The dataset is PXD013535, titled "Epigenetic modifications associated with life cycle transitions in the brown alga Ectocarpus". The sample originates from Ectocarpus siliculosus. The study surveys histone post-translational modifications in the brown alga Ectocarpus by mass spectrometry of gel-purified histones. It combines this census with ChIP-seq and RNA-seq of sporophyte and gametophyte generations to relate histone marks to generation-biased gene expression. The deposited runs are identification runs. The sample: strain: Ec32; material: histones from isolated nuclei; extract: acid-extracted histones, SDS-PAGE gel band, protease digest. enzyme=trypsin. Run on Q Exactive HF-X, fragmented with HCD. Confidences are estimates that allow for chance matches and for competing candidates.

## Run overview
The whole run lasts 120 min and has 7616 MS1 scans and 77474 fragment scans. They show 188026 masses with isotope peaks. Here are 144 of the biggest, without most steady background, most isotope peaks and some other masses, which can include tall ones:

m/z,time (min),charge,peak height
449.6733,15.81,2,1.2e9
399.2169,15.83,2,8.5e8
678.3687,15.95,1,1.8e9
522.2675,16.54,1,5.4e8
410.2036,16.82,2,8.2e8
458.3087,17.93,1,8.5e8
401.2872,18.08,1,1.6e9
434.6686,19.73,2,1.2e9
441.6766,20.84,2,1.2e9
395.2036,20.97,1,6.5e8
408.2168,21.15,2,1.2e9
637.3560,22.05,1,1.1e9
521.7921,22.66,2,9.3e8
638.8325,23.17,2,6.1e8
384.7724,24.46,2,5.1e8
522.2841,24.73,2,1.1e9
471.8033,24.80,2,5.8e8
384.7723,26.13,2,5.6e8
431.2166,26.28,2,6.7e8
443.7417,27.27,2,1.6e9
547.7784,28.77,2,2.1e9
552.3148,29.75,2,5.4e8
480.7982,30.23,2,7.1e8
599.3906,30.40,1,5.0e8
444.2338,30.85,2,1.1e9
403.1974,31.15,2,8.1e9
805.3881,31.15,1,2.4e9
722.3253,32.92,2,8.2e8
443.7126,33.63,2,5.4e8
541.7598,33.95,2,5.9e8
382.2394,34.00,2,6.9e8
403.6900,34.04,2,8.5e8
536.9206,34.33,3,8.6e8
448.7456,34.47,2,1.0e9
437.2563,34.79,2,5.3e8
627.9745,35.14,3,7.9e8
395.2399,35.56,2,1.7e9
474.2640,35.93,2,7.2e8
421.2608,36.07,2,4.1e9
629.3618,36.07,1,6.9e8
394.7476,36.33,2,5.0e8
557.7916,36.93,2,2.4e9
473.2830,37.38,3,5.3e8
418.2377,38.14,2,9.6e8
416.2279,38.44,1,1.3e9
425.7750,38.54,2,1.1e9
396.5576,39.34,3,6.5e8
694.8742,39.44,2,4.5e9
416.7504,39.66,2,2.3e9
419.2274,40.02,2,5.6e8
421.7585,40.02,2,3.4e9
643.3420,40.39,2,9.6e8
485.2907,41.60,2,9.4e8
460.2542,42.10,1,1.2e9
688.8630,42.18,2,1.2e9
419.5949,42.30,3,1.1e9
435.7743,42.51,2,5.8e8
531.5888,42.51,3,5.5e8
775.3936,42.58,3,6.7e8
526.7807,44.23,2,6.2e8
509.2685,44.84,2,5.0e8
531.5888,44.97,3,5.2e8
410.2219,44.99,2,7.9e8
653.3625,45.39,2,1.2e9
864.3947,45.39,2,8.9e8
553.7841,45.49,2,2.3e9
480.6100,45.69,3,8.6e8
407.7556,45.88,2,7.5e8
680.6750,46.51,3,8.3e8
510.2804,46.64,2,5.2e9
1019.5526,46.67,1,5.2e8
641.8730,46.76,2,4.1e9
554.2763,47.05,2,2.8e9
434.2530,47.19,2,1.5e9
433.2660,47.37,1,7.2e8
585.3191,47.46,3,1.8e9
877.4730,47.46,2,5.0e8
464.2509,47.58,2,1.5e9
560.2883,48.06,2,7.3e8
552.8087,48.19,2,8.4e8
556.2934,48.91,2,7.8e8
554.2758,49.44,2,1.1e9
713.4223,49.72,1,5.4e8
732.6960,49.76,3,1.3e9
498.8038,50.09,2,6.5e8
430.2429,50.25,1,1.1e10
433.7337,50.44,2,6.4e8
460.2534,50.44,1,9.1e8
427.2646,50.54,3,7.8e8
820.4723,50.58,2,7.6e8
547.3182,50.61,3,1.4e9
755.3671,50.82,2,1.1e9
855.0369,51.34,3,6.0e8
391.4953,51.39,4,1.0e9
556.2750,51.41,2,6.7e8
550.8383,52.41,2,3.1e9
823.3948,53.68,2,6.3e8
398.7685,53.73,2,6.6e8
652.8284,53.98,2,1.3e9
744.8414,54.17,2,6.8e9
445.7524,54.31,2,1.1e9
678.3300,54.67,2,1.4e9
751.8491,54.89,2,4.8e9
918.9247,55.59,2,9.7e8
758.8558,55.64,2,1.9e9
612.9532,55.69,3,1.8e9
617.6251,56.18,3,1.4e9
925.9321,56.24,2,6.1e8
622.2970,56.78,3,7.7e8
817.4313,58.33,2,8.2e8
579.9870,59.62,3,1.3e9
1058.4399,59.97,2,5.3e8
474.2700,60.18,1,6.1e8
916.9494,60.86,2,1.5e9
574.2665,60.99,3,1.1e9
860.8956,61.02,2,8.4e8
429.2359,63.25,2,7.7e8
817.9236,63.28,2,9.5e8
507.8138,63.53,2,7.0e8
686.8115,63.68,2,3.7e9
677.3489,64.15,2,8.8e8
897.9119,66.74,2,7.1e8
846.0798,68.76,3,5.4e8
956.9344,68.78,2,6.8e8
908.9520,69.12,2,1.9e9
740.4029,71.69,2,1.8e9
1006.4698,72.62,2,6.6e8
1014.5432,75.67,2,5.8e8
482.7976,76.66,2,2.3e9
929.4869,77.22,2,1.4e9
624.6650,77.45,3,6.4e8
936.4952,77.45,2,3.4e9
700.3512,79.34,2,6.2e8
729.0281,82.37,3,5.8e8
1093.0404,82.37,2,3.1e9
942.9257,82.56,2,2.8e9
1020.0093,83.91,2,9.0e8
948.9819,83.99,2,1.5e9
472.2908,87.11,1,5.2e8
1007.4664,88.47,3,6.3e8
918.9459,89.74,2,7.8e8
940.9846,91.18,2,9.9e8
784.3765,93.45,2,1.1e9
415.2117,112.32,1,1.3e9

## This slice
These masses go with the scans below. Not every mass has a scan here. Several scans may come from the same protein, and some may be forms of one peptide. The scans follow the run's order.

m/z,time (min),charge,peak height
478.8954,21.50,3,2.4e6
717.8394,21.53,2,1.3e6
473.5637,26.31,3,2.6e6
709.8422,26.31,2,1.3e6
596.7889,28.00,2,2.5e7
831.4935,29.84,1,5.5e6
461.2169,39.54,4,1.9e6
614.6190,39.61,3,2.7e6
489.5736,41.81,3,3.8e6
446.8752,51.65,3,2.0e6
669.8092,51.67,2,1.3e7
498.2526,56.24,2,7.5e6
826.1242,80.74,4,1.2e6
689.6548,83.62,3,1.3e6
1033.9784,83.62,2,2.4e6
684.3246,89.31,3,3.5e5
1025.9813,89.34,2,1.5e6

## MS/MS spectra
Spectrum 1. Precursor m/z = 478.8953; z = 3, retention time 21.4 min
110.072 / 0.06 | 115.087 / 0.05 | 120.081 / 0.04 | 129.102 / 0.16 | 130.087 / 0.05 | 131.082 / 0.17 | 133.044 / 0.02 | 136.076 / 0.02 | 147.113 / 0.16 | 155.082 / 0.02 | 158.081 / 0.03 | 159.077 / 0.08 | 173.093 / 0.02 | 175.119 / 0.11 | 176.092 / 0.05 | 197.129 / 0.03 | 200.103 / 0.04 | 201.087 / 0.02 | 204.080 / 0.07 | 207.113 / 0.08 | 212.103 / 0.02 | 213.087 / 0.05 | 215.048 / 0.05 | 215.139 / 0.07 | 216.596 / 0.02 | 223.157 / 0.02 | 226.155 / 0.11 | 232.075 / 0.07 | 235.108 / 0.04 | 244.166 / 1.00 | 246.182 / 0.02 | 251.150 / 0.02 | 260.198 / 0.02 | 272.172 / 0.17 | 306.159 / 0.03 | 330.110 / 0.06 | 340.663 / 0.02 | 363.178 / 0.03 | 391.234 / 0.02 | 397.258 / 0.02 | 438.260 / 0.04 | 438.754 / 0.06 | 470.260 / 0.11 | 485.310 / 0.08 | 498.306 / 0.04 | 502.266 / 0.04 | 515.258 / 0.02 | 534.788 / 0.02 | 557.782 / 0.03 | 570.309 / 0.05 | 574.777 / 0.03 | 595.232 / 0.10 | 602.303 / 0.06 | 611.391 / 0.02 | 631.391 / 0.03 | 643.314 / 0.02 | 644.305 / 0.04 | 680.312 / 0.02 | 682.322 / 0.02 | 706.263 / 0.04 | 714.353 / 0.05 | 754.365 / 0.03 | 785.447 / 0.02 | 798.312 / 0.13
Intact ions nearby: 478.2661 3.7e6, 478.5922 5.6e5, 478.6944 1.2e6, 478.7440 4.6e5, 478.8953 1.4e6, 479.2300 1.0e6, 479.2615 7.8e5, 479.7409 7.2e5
Assignment: AC[Carbamidomethyl]AEAM[Oxidation]GKDPAAVK (confidence 90%)
Annotated peaks: 129.102 y1-H2O; 130.087 y1-NH3; 133.044 imm C(cam); 147.113 y1; 204.080 a2; 232.075 b2; 246.182 y2; 485.310 y5; 502.266 y10^2; 557.782 y11-H2O^2; 570.309 y12-CH4SO^2; 602.303 y12^2; 682.322 y13^2; 785.447 y8

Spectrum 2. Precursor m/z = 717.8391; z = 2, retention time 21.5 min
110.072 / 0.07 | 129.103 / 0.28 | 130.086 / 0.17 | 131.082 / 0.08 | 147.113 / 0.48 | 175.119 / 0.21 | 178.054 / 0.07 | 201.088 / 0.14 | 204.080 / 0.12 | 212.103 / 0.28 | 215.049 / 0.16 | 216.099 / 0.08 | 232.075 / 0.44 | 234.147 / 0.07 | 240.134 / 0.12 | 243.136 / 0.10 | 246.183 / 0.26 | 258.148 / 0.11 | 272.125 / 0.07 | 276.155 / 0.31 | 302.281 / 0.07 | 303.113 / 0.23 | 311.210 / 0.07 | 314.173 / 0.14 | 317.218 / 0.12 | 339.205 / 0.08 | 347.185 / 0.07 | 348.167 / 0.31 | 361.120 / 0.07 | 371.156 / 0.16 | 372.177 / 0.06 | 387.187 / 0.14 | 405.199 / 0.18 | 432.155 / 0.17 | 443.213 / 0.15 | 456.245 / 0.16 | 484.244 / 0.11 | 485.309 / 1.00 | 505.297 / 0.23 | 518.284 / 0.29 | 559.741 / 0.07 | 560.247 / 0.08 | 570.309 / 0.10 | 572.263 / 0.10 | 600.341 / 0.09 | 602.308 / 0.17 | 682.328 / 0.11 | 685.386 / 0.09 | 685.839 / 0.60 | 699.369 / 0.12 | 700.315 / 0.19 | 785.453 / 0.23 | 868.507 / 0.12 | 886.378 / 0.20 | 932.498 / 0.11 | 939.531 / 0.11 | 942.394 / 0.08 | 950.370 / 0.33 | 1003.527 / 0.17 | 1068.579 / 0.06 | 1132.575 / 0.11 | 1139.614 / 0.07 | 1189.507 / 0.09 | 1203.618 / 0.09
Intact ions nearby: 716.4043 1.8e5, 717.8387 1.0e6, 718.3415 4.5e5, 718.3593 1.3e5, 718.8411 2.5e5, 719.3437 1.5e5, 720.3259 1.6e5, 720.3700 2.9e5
Same neutral mass as scan 1, at another charge and at about the same time. Shared peaks include scan 1's b2, y1, y2, y5, y8, y12^2 and y13^2.
Assignment: AC[Carbamidomethyl]AEAM[Oxidation]GKDPAAVK (confidence 99%)
Annotated peaks: 129.103 y1-H2O; 130.086 y1-NH3; 147.113 y1; 201.088 internal-AE; 204.080 a2; 232.075 b2; 240.134 internal-PAA; 246.183 y2; 272.125 internal-AEA; 303.113 b3; 317.218 y3; 339.205 internal-PAAV; 361.120 internal-C[Carbamidomethyl]AE; 432.155 b4; 485.309 y5; 559.741 b11^2; 560.247 b11^2 M+1; 570.309 y12-CH4SO^2; 600.341 y6; 602.308 y12^2; 682.328 y13^2; 685.839 parent-CH4SO^2; 785.453 y8; 886.378 b9-CH4SO; 932.498 y9; 939.531 y10-CH4SO; 950.370 b9; 1003.527 y10; 1068.579 y11-CH4SO; 1132.575 y11; 1139.614 y12-CH4SO; 1189.507 b12; 1203.618 y12

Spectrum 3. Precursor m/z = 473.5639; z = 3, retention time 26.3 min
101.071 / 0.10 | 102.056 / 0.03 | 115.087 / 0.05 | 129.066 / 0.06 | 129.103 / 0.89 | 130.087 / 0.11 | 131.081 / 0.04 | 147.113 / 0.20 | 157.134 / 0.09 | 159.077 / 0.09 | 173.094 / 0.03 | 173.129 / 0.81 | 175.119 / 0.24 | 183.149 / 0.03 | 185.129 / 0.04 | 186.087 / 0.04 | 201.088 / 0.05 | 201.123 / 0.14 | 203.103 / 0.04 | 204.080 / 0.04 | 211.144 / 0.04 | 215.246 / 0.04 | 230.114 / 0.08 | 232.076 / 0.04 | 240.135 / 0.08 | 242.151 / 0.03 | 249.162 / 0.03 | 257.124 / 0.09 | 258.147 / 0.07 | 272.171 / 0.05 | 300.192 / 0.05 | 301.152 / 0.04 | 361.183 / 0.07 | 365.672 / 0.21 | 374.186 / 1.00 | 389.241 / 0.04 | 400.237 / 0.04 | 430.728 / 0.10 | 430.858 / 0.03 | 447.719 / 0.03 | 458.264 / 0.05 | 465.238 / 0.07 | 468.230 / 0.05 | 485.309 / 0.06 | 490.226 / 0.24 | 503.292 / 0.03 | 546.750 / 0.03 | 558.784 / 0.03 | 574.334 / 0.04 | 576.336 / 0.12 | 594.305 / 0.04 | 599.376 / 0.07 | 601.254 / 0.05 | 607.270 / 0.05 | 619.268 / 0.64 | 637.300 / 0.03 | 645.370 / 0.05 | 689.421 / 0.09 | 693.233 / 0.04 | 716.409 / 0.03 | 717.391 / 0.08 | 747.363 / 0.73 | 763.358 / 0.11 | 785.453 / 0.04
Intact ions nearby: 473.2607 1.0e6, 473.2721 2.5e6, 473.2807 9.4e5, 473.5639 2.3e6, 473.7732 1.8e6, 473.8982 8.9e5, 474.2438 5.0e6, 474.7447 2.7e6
Relative to scan 2, the neutral mass is about 15.99 Da lighter. The peaks in common include that scan's b2, y1, y5 and y8. Moved by the same mass, divided by the ion's charge: that scan's y12^2 to 594.305.
Assignment: AC[Carbamidomethyl]AEAMGKDPAAVK (confidence 90%)
Annotated peaks: 102.056 imm E; 129.103 y1-H2O; 130.087 y1-NH3; 147.113 y1; 204.080 a2; 232.076 b2; 300.192 y3-NH3; 485.309 y5; 558.784 y11^2; 594.305 y12^2; 785.453 y8

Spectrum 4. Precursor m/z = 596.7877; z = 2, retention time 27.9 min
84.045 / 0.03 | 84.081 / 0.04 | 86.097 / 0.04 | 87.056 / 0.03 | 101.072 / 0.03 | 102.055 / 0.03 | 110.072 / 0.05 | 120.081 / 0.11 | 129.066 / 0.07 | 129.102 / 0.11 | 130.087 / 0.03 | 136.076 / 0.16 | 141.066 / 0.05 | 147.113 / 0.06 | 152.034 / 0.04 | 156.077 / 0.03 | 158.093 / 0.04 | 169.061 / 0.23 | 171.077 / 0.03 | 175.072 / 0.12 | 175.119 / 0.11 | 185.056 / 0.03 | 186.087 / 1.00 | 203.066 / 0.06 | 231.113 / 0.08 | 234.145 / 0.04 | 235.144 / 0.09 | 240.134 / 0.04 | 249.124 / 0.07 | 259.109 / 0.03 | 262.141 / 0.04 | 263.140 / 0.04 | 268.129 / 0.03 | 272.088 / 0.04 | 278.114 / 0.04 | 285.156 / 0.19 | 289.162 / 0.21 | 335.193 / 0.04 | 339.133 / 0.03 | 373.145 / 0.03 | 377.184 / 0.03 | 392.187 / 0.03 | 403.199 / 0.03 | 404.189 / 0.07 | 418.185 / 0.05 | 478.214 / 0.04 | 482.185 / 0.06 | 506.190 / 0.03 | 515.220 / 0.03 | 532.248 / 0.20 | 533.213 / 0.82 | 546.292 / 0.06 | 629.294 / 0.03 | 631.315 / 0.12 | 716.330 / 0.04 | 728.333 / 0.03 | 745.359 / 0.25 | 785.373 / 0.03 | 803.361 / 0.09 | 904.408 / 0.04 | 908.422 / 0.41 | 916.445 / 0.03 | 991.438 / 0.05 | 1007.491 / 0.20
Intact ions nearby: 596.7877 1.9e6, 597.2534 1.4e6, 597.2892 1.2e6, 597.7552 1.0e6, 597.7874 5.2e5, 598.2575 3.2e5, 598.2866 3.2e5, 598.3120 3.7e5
Assignment: GQVYNVQDNR (confidence 99%)
Annotated peaks: 84.045 imm Q-NH3; 87.056 imm N; 101.072 imm Q; 136.076 imm Y; 158.093 a2; 169.061 b2-NH3; 175.119 y1; 186.087 b2; 235.144 internal-VY-CO; 263.140 internal-VY; 268.129 b3-NH3; 278.114 internal-YN; 285.156 b3; 289.162 y2; 377.184 internal-VYN; 404.189 y3; 515.220 y4-NH3; 532.248 y4; 631.315 y5; 728.333 y6-NH3; 745.359 y6; 904.408 b8; 908.422 y7; 1007.491 y8
Probable co-eluting peptide: DSSTSSYMTSK, 2+, precursor 597.25. Ions: 147.113 y1; 203.066 b2; 234.145 y2; 335.193 y3; 629.294 y5; 716.330 y6; 803.361 y7; 991.438 y9

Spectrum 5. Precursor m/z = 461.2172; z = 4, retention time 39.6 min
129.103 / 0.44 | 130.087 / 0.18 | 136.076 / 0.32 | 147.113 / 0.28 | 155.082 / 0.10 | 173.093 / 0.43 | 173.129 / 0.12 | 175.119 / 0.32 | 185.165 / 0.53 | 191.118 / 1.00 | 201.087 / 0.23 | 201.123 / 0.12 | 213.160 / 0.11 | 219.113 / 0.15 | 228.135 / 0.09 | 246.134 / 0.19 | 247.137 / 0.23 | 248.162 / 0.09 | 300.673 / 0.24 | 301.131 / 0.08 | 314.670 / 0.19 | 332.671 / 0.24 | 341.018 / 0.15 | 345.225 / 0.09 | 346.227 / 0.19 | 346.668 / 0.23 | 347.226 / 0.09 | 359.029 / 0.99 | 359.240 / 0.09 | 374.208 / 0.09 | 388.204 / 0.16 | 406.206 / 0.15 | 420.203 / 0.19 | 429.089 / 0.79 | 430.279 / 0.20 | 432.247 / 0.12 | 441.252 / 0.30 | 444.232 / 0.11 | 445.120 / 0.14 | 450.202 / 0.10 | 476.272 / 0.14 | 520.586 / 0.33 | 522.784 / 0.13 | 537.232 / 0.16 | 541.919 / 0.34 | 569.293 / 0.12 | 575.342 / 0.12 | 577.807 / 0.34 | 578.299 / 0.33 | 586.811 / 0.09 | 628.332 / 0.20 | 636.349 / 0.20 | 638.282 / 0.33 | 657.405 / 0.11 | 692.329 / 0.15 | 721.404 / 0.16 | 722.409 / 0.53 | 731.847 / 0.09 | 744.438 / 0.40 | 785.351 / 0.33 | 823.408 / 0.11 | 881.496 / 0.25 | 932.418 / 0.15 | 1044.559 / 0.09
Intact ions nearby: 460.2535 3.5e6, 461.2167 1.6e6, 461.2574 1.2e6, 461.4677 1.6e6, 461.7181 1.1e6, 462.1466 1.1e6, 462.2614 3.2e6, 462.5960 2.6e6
Assignment: AFPMRP[Oxidation]GHFFTSC[Propionamide]EK (confidence 35%) or AFPM[Oxidation]RPGHFFTSC[Propionamide]EK (confidence 30%) or another sequence or form (confidence 35%)
Annotated peaks for the leading candidate: 129.103 y1-H2O; 130.087 y1-NH3; 147.113 y1; 191.118 a2; 219.113 b2; 450.202 y3; 537.232 y4; 541.919 y13^3; 638.282 y5; 692.329 internal-PMRP[Oxidation]GH; 785.351 y6; 932.418 y7

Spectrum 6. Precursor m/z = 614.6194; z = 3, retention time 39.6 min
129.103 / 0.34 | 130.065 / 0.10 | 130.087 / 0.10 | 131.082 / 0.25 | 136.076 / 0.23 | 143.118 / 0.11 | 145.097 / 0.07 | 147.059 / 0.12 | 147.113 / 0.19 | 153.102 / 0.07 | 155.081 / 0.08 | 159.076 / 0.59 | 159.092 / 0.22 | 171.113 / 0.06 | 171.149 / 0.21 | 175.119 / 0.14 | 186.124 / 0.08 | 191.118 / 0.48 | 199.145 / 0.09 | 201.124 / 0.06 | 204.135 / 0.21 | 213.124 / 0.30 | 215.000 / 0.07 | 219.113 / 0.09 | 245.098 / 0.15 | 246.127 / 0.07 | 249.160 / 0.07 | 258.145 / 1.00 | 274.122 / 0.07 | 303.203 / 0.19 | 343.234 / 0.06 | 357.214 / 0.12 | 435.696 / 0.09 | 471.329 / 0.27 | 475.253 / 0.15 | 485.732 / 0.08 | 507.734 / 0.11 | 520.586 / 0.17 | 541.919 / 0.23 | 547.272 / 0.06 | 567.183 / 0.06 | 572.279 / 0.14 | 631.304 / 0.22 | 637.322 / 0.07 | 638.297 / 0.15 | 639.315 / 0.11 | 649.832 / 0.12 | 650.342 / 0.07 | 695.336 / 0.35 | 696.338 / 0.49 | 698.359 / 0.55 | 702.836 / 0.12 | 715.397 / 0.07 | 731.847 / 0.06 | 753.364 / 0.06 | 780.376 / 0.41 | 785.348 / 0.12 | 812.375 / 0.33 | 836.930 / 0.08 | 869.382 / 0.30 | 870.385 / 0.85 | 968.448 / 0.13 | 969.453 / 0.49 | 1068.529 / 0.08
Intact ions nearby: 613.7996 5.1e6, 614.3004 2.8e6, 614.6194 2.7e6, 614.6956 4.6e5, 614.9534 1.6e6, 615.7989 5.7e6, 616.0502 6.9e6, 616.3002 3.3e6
Assignment: AFPM[Oxidation]RPGHFFTSC[Propionamide]EK (confidence 15%) or AFPMRP[Oxidation]GHFFTSC[Propionamide]EK (confidence 10%) or another sequence or form (confidence 75%)
Annotated peaks for the leading candidate: 129.103 y1-H2O; 130.065 y2-NH3^2; 130.087 y1-NH3; 147.113 y1; 191.118 a2; 219.113 b2; 258.145 y2-H2O; 541.919 y13^3; 780.376 y13-CH4SO^2; 785.348 y6; 812.375 y13^2

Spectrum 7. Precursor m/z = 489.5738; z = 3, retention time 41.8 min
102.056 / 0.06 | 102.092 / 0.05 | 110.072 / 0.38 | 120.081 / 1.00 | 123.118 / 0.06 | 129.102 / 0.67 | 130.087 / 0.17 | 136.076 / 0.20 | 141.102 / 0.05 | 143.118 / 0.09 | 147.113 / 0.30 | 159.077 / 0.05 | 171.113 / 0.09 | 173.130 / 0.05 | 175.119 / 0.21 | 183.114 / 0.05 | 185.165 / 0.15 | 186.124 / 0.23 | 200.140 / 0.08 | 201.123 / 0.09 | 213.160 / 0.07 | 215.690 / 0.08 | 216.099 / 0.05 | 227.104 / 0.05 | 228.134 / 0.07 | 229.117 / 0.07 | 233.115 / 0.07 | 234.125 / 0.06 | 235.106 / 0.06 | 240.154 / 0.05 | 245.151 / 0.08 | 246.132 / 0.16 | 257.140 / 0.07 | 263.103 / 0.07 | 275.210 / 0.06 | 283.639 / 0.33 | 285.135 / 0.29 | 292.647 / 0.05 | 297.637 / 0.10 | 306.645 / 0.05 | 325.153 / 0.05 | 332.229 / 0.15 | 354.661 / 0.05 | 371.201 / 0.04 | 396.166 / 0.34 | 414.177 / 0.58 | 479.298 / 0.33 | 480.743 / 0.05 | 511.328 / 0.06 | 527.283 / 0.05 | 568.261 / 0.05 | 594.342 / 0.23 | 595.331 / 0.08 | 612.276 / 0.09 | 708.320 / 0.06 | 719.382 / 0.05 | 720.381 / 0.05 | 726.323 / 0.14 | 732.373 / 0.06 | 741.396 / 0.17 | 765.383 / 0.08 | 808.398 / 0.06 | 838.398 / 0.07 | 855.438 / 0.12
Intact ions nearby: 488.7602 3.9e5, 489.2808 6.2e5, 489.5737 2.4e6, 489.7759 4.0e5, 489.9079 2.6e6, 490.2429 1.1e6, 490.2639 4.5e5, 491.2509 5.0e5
Assignment: HFEPTNFDFGKK (confidence 99%)
Annotated peaks: 102.056 imm E; 110.072 imm H; 120.081 imm F; 129.102 y1-H2O; 130.087 y1-NH3; 147.113 y1; 186.124 internal-GK; 216.099 internal-TN; 227.104 internal-EP; 235.106 internal-FD-CO; 240.154 y4^2; 257.140 a2; 263.103 internal-FD; 275.210 y2; 285.135 b2; 297.637 b5-H2O^2; 306.645 b5^2; 332.229 y3; 354.661 b6-H2O^2; 371.201 y6^2; 396.166 b3-H2O; 414.177 b3; 479.298 y4; 612.276 b5; 708.320 b6-H2O; 726.323 b6; 741.396 y6; 855.438 y7

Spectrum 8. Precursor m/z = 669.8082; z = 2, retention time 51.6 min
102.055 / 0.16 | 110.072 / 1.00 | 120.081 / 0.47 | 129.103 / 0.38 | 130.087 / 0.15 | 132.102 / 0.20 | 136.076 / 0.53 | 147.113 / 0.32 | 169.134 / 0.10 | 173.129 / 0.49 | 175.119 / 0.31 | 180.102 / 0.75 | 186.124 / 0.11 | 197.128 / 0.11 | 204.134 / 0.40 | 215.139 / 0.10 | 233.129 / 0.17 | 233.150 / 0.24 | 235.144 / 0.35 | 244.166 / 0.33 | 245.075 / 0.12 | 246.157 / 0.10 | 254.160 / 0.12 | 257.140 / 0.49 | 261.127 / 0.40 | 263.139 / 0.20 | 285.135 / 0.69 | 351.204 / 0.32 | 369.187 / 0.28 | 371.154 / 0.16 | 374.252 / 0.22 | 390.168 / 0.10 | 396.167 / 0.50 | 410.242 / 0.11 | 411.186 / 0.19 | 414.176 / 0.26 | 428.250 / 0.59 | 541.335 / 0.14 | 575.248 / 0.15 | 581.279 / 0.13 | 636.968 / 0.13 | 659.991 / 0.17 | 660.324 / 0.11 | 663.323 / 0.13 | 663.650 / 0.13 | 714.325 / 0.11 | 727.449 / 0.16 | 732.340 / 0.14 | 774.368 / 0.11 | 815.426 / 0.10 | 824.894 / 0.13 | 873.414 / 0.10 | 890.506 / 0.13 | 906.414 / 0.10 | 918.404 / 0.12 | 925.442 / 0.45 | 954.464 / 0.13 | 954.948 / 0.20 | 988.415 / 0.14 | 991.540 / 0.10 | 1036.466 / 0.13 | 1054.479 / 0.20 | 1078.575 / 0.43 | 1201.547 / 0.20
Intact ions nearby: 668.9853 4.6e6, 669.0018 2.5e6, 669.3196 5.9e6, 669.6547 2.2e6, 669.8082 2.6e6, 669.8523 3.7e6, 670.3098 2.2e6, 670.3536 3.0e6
Against scan 7, this peptide measures about 128.10 Da lighter. The peaks in common include scan 7's b2, b3 and y1. Moved by the same mass: that scan's y3 to 204.134 (y2 here), y4 to 351.204 (y3 here).
Assignment: HFEPTNFDFGK (confidence 99%)
Annotated peaks: 102.055 imm E; 110.072 imm H; 120.081 imm F; 129.103 y1-H2O; 130.087 y1-NH3; 147.113 y1; 186.124 y2-H2O; 204.134 y2; 257.140 a2; 285.135 b2; 351.204 y3; 396.167 b3-H2O; 414.176 b3; 575.248 internal-PTNFD; 925.442 y8; 988.415 b8; 1036.466 y9-H2O; 1054.479 y9; 1201.547 y10
Probable co-eluting peptide: IM[Oxidation]STYSVIPSPK, 2+, precursor 669.85. Ions: 244.166 y2; 261.127 b2; 428.250 y4; 541.335 y5; 991.540 y9; 1078.575 y10

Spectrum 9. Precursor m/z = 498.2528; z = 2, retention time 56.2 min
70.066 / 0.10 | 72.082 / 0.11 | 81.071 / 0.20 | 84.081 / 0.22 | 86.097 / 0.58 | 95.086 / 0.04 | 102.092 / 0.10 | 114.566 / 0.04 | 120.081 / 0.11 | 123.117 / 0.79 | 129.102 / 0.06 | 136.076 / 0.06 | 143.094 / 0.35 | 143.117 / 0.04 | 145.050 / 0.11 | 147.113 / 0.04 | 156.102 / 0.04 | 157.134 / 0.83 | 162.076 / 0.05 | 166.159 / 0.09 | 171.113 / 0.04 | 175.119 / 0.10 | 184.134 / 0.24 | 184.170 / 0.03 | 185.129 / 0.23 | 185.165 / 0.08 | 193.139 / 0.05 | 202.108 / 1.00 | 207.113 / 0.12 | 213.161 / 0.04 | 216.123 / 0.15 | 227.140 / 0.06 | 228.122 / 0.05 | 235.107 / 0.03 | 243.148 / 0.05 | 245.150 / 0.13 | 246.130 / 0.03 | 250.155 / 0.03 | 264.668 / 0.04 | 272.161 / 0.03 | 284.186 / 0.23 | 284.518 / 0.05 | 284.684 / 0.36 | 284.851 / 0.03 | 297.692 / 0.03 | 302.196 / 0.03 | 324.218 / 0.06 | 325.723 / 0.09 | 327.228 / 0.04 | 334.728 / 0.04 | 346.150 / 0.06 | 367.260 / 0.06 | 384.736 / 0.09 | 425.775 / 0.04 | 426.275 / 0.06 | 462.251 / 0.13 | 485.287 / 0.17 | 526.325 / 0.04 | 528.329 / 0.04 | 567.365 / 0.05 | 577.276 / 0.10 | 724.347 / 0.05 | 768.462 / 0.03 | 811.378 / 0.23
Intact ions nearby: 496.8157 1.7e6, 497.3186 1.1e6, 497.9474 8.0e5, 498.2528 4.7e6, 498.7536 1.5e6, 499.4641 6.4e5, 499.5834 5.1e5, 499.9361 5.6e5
Assignment: AISFDGMVR (confidence 99%)
Annotated peaks: 72.082 imm V; 86.097 imm L/I; 120.081 imm F; 157.134 a2; 175.119 y1; 185.129 b2; 272.161 b3; 462.251 y4; 577.276 y5; 724.347 y6; 811.378 y7

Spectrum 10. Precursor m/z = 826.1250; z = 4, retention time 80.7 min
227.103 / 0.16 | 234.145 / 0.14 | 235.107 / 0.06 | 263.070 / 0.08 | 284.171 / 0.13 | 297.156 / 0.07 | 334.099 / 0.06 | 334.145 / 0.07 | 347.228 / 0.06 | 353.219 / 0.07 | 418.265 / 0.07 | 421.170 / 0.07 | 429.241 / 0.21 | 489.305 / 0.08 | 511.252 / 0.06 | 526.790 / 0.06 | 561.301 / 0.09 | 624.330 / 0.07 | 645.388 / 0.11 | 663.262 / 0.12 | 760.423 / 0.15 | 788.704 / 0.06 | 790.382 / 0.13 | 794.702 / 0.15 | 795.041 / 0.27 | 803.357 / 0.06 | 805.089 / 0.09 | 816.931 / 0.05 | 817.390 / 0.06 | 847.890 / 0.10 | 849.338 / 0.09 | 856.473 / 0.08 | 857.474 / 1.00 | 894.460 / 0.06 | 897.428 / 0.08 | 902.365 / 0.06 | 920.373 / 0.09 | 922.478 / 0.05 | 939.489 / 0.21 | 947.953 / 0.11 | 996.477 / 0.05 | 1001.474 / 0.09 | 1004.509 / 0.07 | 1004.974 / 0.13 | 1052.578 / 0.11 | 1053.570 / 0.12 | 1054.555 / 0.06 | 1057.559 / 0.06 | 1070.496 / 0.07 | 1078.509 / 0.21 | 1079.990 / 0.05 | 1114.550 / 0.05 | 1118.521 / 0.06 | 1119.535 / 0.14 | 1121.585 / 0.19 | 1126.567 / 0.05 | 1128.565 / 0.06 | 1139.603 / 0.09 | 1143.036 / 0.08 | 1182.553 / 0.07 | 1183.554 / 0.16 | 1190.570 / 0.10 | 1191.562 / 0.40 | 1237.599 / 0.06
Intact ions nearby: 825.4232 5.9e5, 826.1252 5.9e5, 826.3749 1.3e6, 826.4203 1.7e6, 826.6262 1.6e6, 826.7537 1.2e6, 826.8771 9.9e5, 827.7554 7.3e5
Assignment: AM[Oxidation]TDLDWAPEFNTVDGLRDSYENDFVHK (confidence 90%)
Annotated peaks: 284.171 y2; 663.262 b6; 790.382 y13^2; 794.702 y20^3; 795.041 y20^3 M+1; 847.890 y14^2; 849.338 b7; 897.428 y15^2; 902.365 b8-H2O; 920.373 b8; 947.953 y16^2; 996.477 y17-NH3^2; 1004.974 y17^2; 1078.509 y18^2; 1143.036 y19^2; 1182.553 y20-H2O^2; 1191.562 y20^2

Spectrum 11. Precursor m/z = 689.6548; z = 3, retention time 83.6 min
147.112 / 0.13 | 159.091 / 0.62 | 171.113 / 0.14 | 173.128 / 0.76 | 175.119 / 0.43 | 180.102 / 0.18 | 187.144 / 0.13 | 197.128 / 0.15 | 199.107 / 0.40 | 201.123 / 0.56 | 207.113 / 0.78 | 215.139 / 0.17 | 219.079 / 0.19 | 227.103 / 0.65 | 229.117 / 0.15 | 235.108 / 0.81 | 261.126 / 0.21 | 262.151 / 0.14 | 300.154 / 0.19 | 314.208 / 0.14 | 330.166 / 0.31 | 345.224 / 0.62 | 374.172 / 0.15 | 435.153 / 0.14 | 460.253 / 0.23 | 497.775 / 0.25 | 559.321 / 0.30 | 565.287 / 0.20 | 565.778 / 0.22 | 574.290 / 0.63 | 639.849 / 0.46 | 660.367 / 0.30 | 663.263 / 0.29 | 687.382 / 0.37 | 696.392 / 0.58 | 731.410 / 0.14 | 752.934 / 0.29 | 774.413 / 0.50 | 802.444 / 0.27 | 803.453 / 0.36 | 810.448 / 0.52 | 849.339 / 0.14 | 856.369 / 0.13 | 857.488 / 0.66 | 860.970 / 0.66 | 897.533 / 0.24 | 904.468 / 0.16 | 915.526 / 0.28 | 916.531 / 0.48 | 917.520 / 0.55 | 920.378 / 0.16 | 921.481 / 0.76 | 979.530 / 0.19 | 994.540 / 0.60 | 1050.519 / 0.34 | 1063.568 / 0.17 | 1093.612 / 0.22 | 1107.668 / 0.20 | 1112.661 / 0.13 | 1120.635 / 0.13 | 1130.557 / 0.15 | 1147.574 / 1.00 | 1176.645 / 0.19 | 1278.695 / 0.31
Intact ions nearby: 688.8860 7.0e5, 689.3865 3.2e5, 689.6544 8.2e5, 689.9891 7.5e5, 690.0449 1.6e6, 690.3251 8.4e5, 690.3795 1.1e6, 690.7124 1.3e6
Compared with scan 10, this peptide measures about 1234.53 Da lighter. The peaks in common include that scan's b6, b7 and b8. Moved by the same mass, divided by the ion's charge: scan 10's y20^2 to 574.290 (y10^2 here).
Assignment: AM[Oxidation]TDLDWAPEFNTVDGLR (confidence 99%)
Annotated peaks: 159.091 imm W; 175.119 y1; 219.079 b2; 330.166 internal-TDL; 345.224 y3; 374.172 internal-PEF; 435.153 b4; 460.253 y4; 559.321 y5; 565.287 y10-H2O^2; 565.778 y10-NH3^2; 574.290 y10^2; 660.367 y6; 663.263 b6; 774.413 y7; 849.339 b7; 920.378 b8; 921.481 y8; 1050.519 y9; 1130.557 y10-NH3; 1147.574 y10
Probable co-eluting peptide: YALTDIIGQVHGIGVENLR, 3+, precursor 690.04. Ions: 235.108 b2; 687.382 y6; 857.488 y8; 994.540 y9; 1093.612 y10; 1278.695 y12

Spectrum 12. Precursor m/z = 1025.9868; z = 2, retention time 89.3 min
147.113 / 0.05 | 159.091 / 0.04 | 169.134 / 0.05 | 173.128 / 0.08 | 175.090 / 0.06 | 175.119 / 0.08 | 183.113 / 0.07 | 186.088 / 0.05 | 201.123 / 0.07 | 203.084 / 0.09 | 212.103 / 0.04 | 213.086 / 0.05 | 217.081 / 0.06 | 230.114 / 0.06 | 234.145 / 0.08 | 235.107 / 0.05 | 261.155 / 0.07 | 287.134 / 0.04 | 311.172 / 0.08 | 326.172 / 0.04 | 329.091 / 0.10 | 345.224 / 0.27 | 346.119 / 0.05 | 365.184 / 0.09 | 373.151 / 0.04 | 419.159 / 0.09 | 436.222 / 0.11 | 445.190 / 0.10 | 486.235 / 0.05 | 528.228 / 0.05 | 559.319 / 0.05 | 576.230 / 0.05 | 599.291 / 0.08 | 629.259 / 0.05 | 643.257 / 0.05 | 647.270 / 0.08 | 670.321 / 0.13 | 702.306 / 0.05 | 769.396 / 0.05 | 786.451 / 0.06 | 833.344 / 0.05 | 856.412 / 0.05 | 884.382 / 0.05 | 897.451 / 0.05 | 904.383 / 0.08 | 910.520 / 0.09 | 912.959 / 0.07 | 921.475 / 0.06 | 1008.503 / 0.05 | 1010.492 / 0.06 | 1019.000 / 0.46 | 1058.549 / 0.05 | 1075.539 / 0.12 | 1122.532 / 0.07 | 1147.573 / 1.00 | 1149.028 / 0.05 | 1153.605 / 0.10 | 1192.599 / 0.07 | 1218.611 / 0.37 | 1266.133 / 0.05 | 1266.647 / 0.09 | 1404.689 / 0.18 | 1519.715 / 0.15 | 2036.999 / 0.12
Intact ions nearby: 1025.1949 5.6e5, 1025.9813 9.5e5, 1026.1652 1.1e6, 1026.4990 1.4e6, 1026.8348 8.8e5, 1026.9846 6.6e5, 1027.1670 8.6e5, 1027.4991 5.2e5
Compared with scan 11, the neutral mass is about 15.98 Da lighter. The peaks in common include that scan's y1, y3, y5, y8 and y10. Shifted by that mass: scan 11's b4 to 419.159, b6 to 647.270, b7 to 833.344, b8 to 904.383.
Assignment: AMTDLDWAPEFNTVDGLR (confidence 90%)
Annotated peaks: 159.091 imm W; 175.090 a2; 175.119 y1; 203.084 b2; 217.081 internal-TD; 345.224 y3; 373.151 internal-DWA; 419.159 b4; 445.190 internal-TDLD; 486.235 internal-LDWA; 559.319 y5; 629.259 b6-H2O; 647.270 b6; 833.344 b7; 904.383 b8; 921.475 y8; 1147.573 y10; 1218.611 y11; 1404.689 y12; 1519.715 y13
Probable co-eluting peptide: VTQGC[Carbamidomethyl]FSFLPDLSDDQIKQQVAYAMSK, 3+, precursor 1026.16. Ions: 147.113 y1; 201.123 b2; 234.145 y2; 365.184 y3; 436.222 y4; 670.321 y6; 897.451 y8; 1153.605 y10; 2036.999 y18

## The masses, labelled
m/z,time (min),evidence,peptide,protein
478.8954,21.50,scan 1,AC[Carbamidomethyl]AEAM[Oxidation]GKDPAAVK,38 kDa ribosome-associated protein (D8LDG3)
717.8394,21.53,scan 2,AC[Carbamidomethyl]AEAM[Oxidation]GKDPAAVK,38 kDa ribosome-associated protein (D8LDG3)
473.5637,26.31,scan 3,AC[Carbamidomethyl]AEAMGKDPAAVK,38 kDa ribosome-associated protein (D8LDG3)
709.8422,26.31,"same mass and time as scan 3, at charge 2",AC[Carbamidomethyl]AEAMGKDPAAVK,38 kDa ribosome-associated protein (D8LDG3)
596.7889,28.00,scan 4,GQVYNVQDNR,38 kDa ribosome-associated protein (D8LDG3)
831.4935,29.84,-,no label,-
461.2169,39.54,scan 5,AFPMRP[Oxidation]GHFFTSC[Propionamide]EK (only a guess),"38 kDa ribosome-associated protein (D8LDG3), if the peptide is right"
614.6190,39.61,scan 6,AFPM[Oxidation]RPGHFFTSC[Propionamide]EK (only a guess),"38 kDa ribosome-associated protein (D8LDG3), if the peptide is right"
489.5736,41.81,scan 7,HFEPTNFDFGKK,38 kDa ribosome-associated protein (D8LDG3)
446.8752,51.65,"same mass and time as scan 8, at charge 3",HFEPTNFDFGK,38 kDa ribosome-associated protein (D8LDG3)
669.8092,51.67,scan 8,HFEPTNFDFGK,38 kDa ribosome-associated protein (D8LDG3)
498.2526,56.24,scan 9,AISFDGMVR,38 kDa ribosome-associated protein (D8LDG3)
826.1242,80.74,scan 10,AM[Oxidation]TDLDWAPEFNTVDGLRDSYENDFVHK,38 kDa ribosome-associated protein (D8LDG3)
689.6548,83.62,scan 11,AM[Oxidation]TDLDWAPEFNTVDGLR,38 kDa ribosome-associated protein (D8LDG3)
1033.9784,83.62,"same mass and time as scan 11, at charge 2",AM[Oxidation]TDLDWAPEFNTVDGLR,38 kDa ribosome-associated protein (D8LDG3)
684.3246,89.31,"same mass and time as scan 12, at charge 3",AMTDLDWAPEFNTVDGLR,38 kDa ribosome-associated protein (D8LDG3)
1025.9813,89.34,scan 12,AMTDLDWAPEFNTVDGLR,38 kDa ribosome-associated protein (D8LDG3)

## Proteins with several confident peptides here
- Scans 1, 2, 3, 4, 7, 8, 9, 10, 11 and 12: 7 peptides of 38 kDa ribosome-associated protein (38, D8LDG3). These scans cover residues 265-297, 300-311 and 328-355 of its 383 residues. Scans 5 and 6 may belong here too.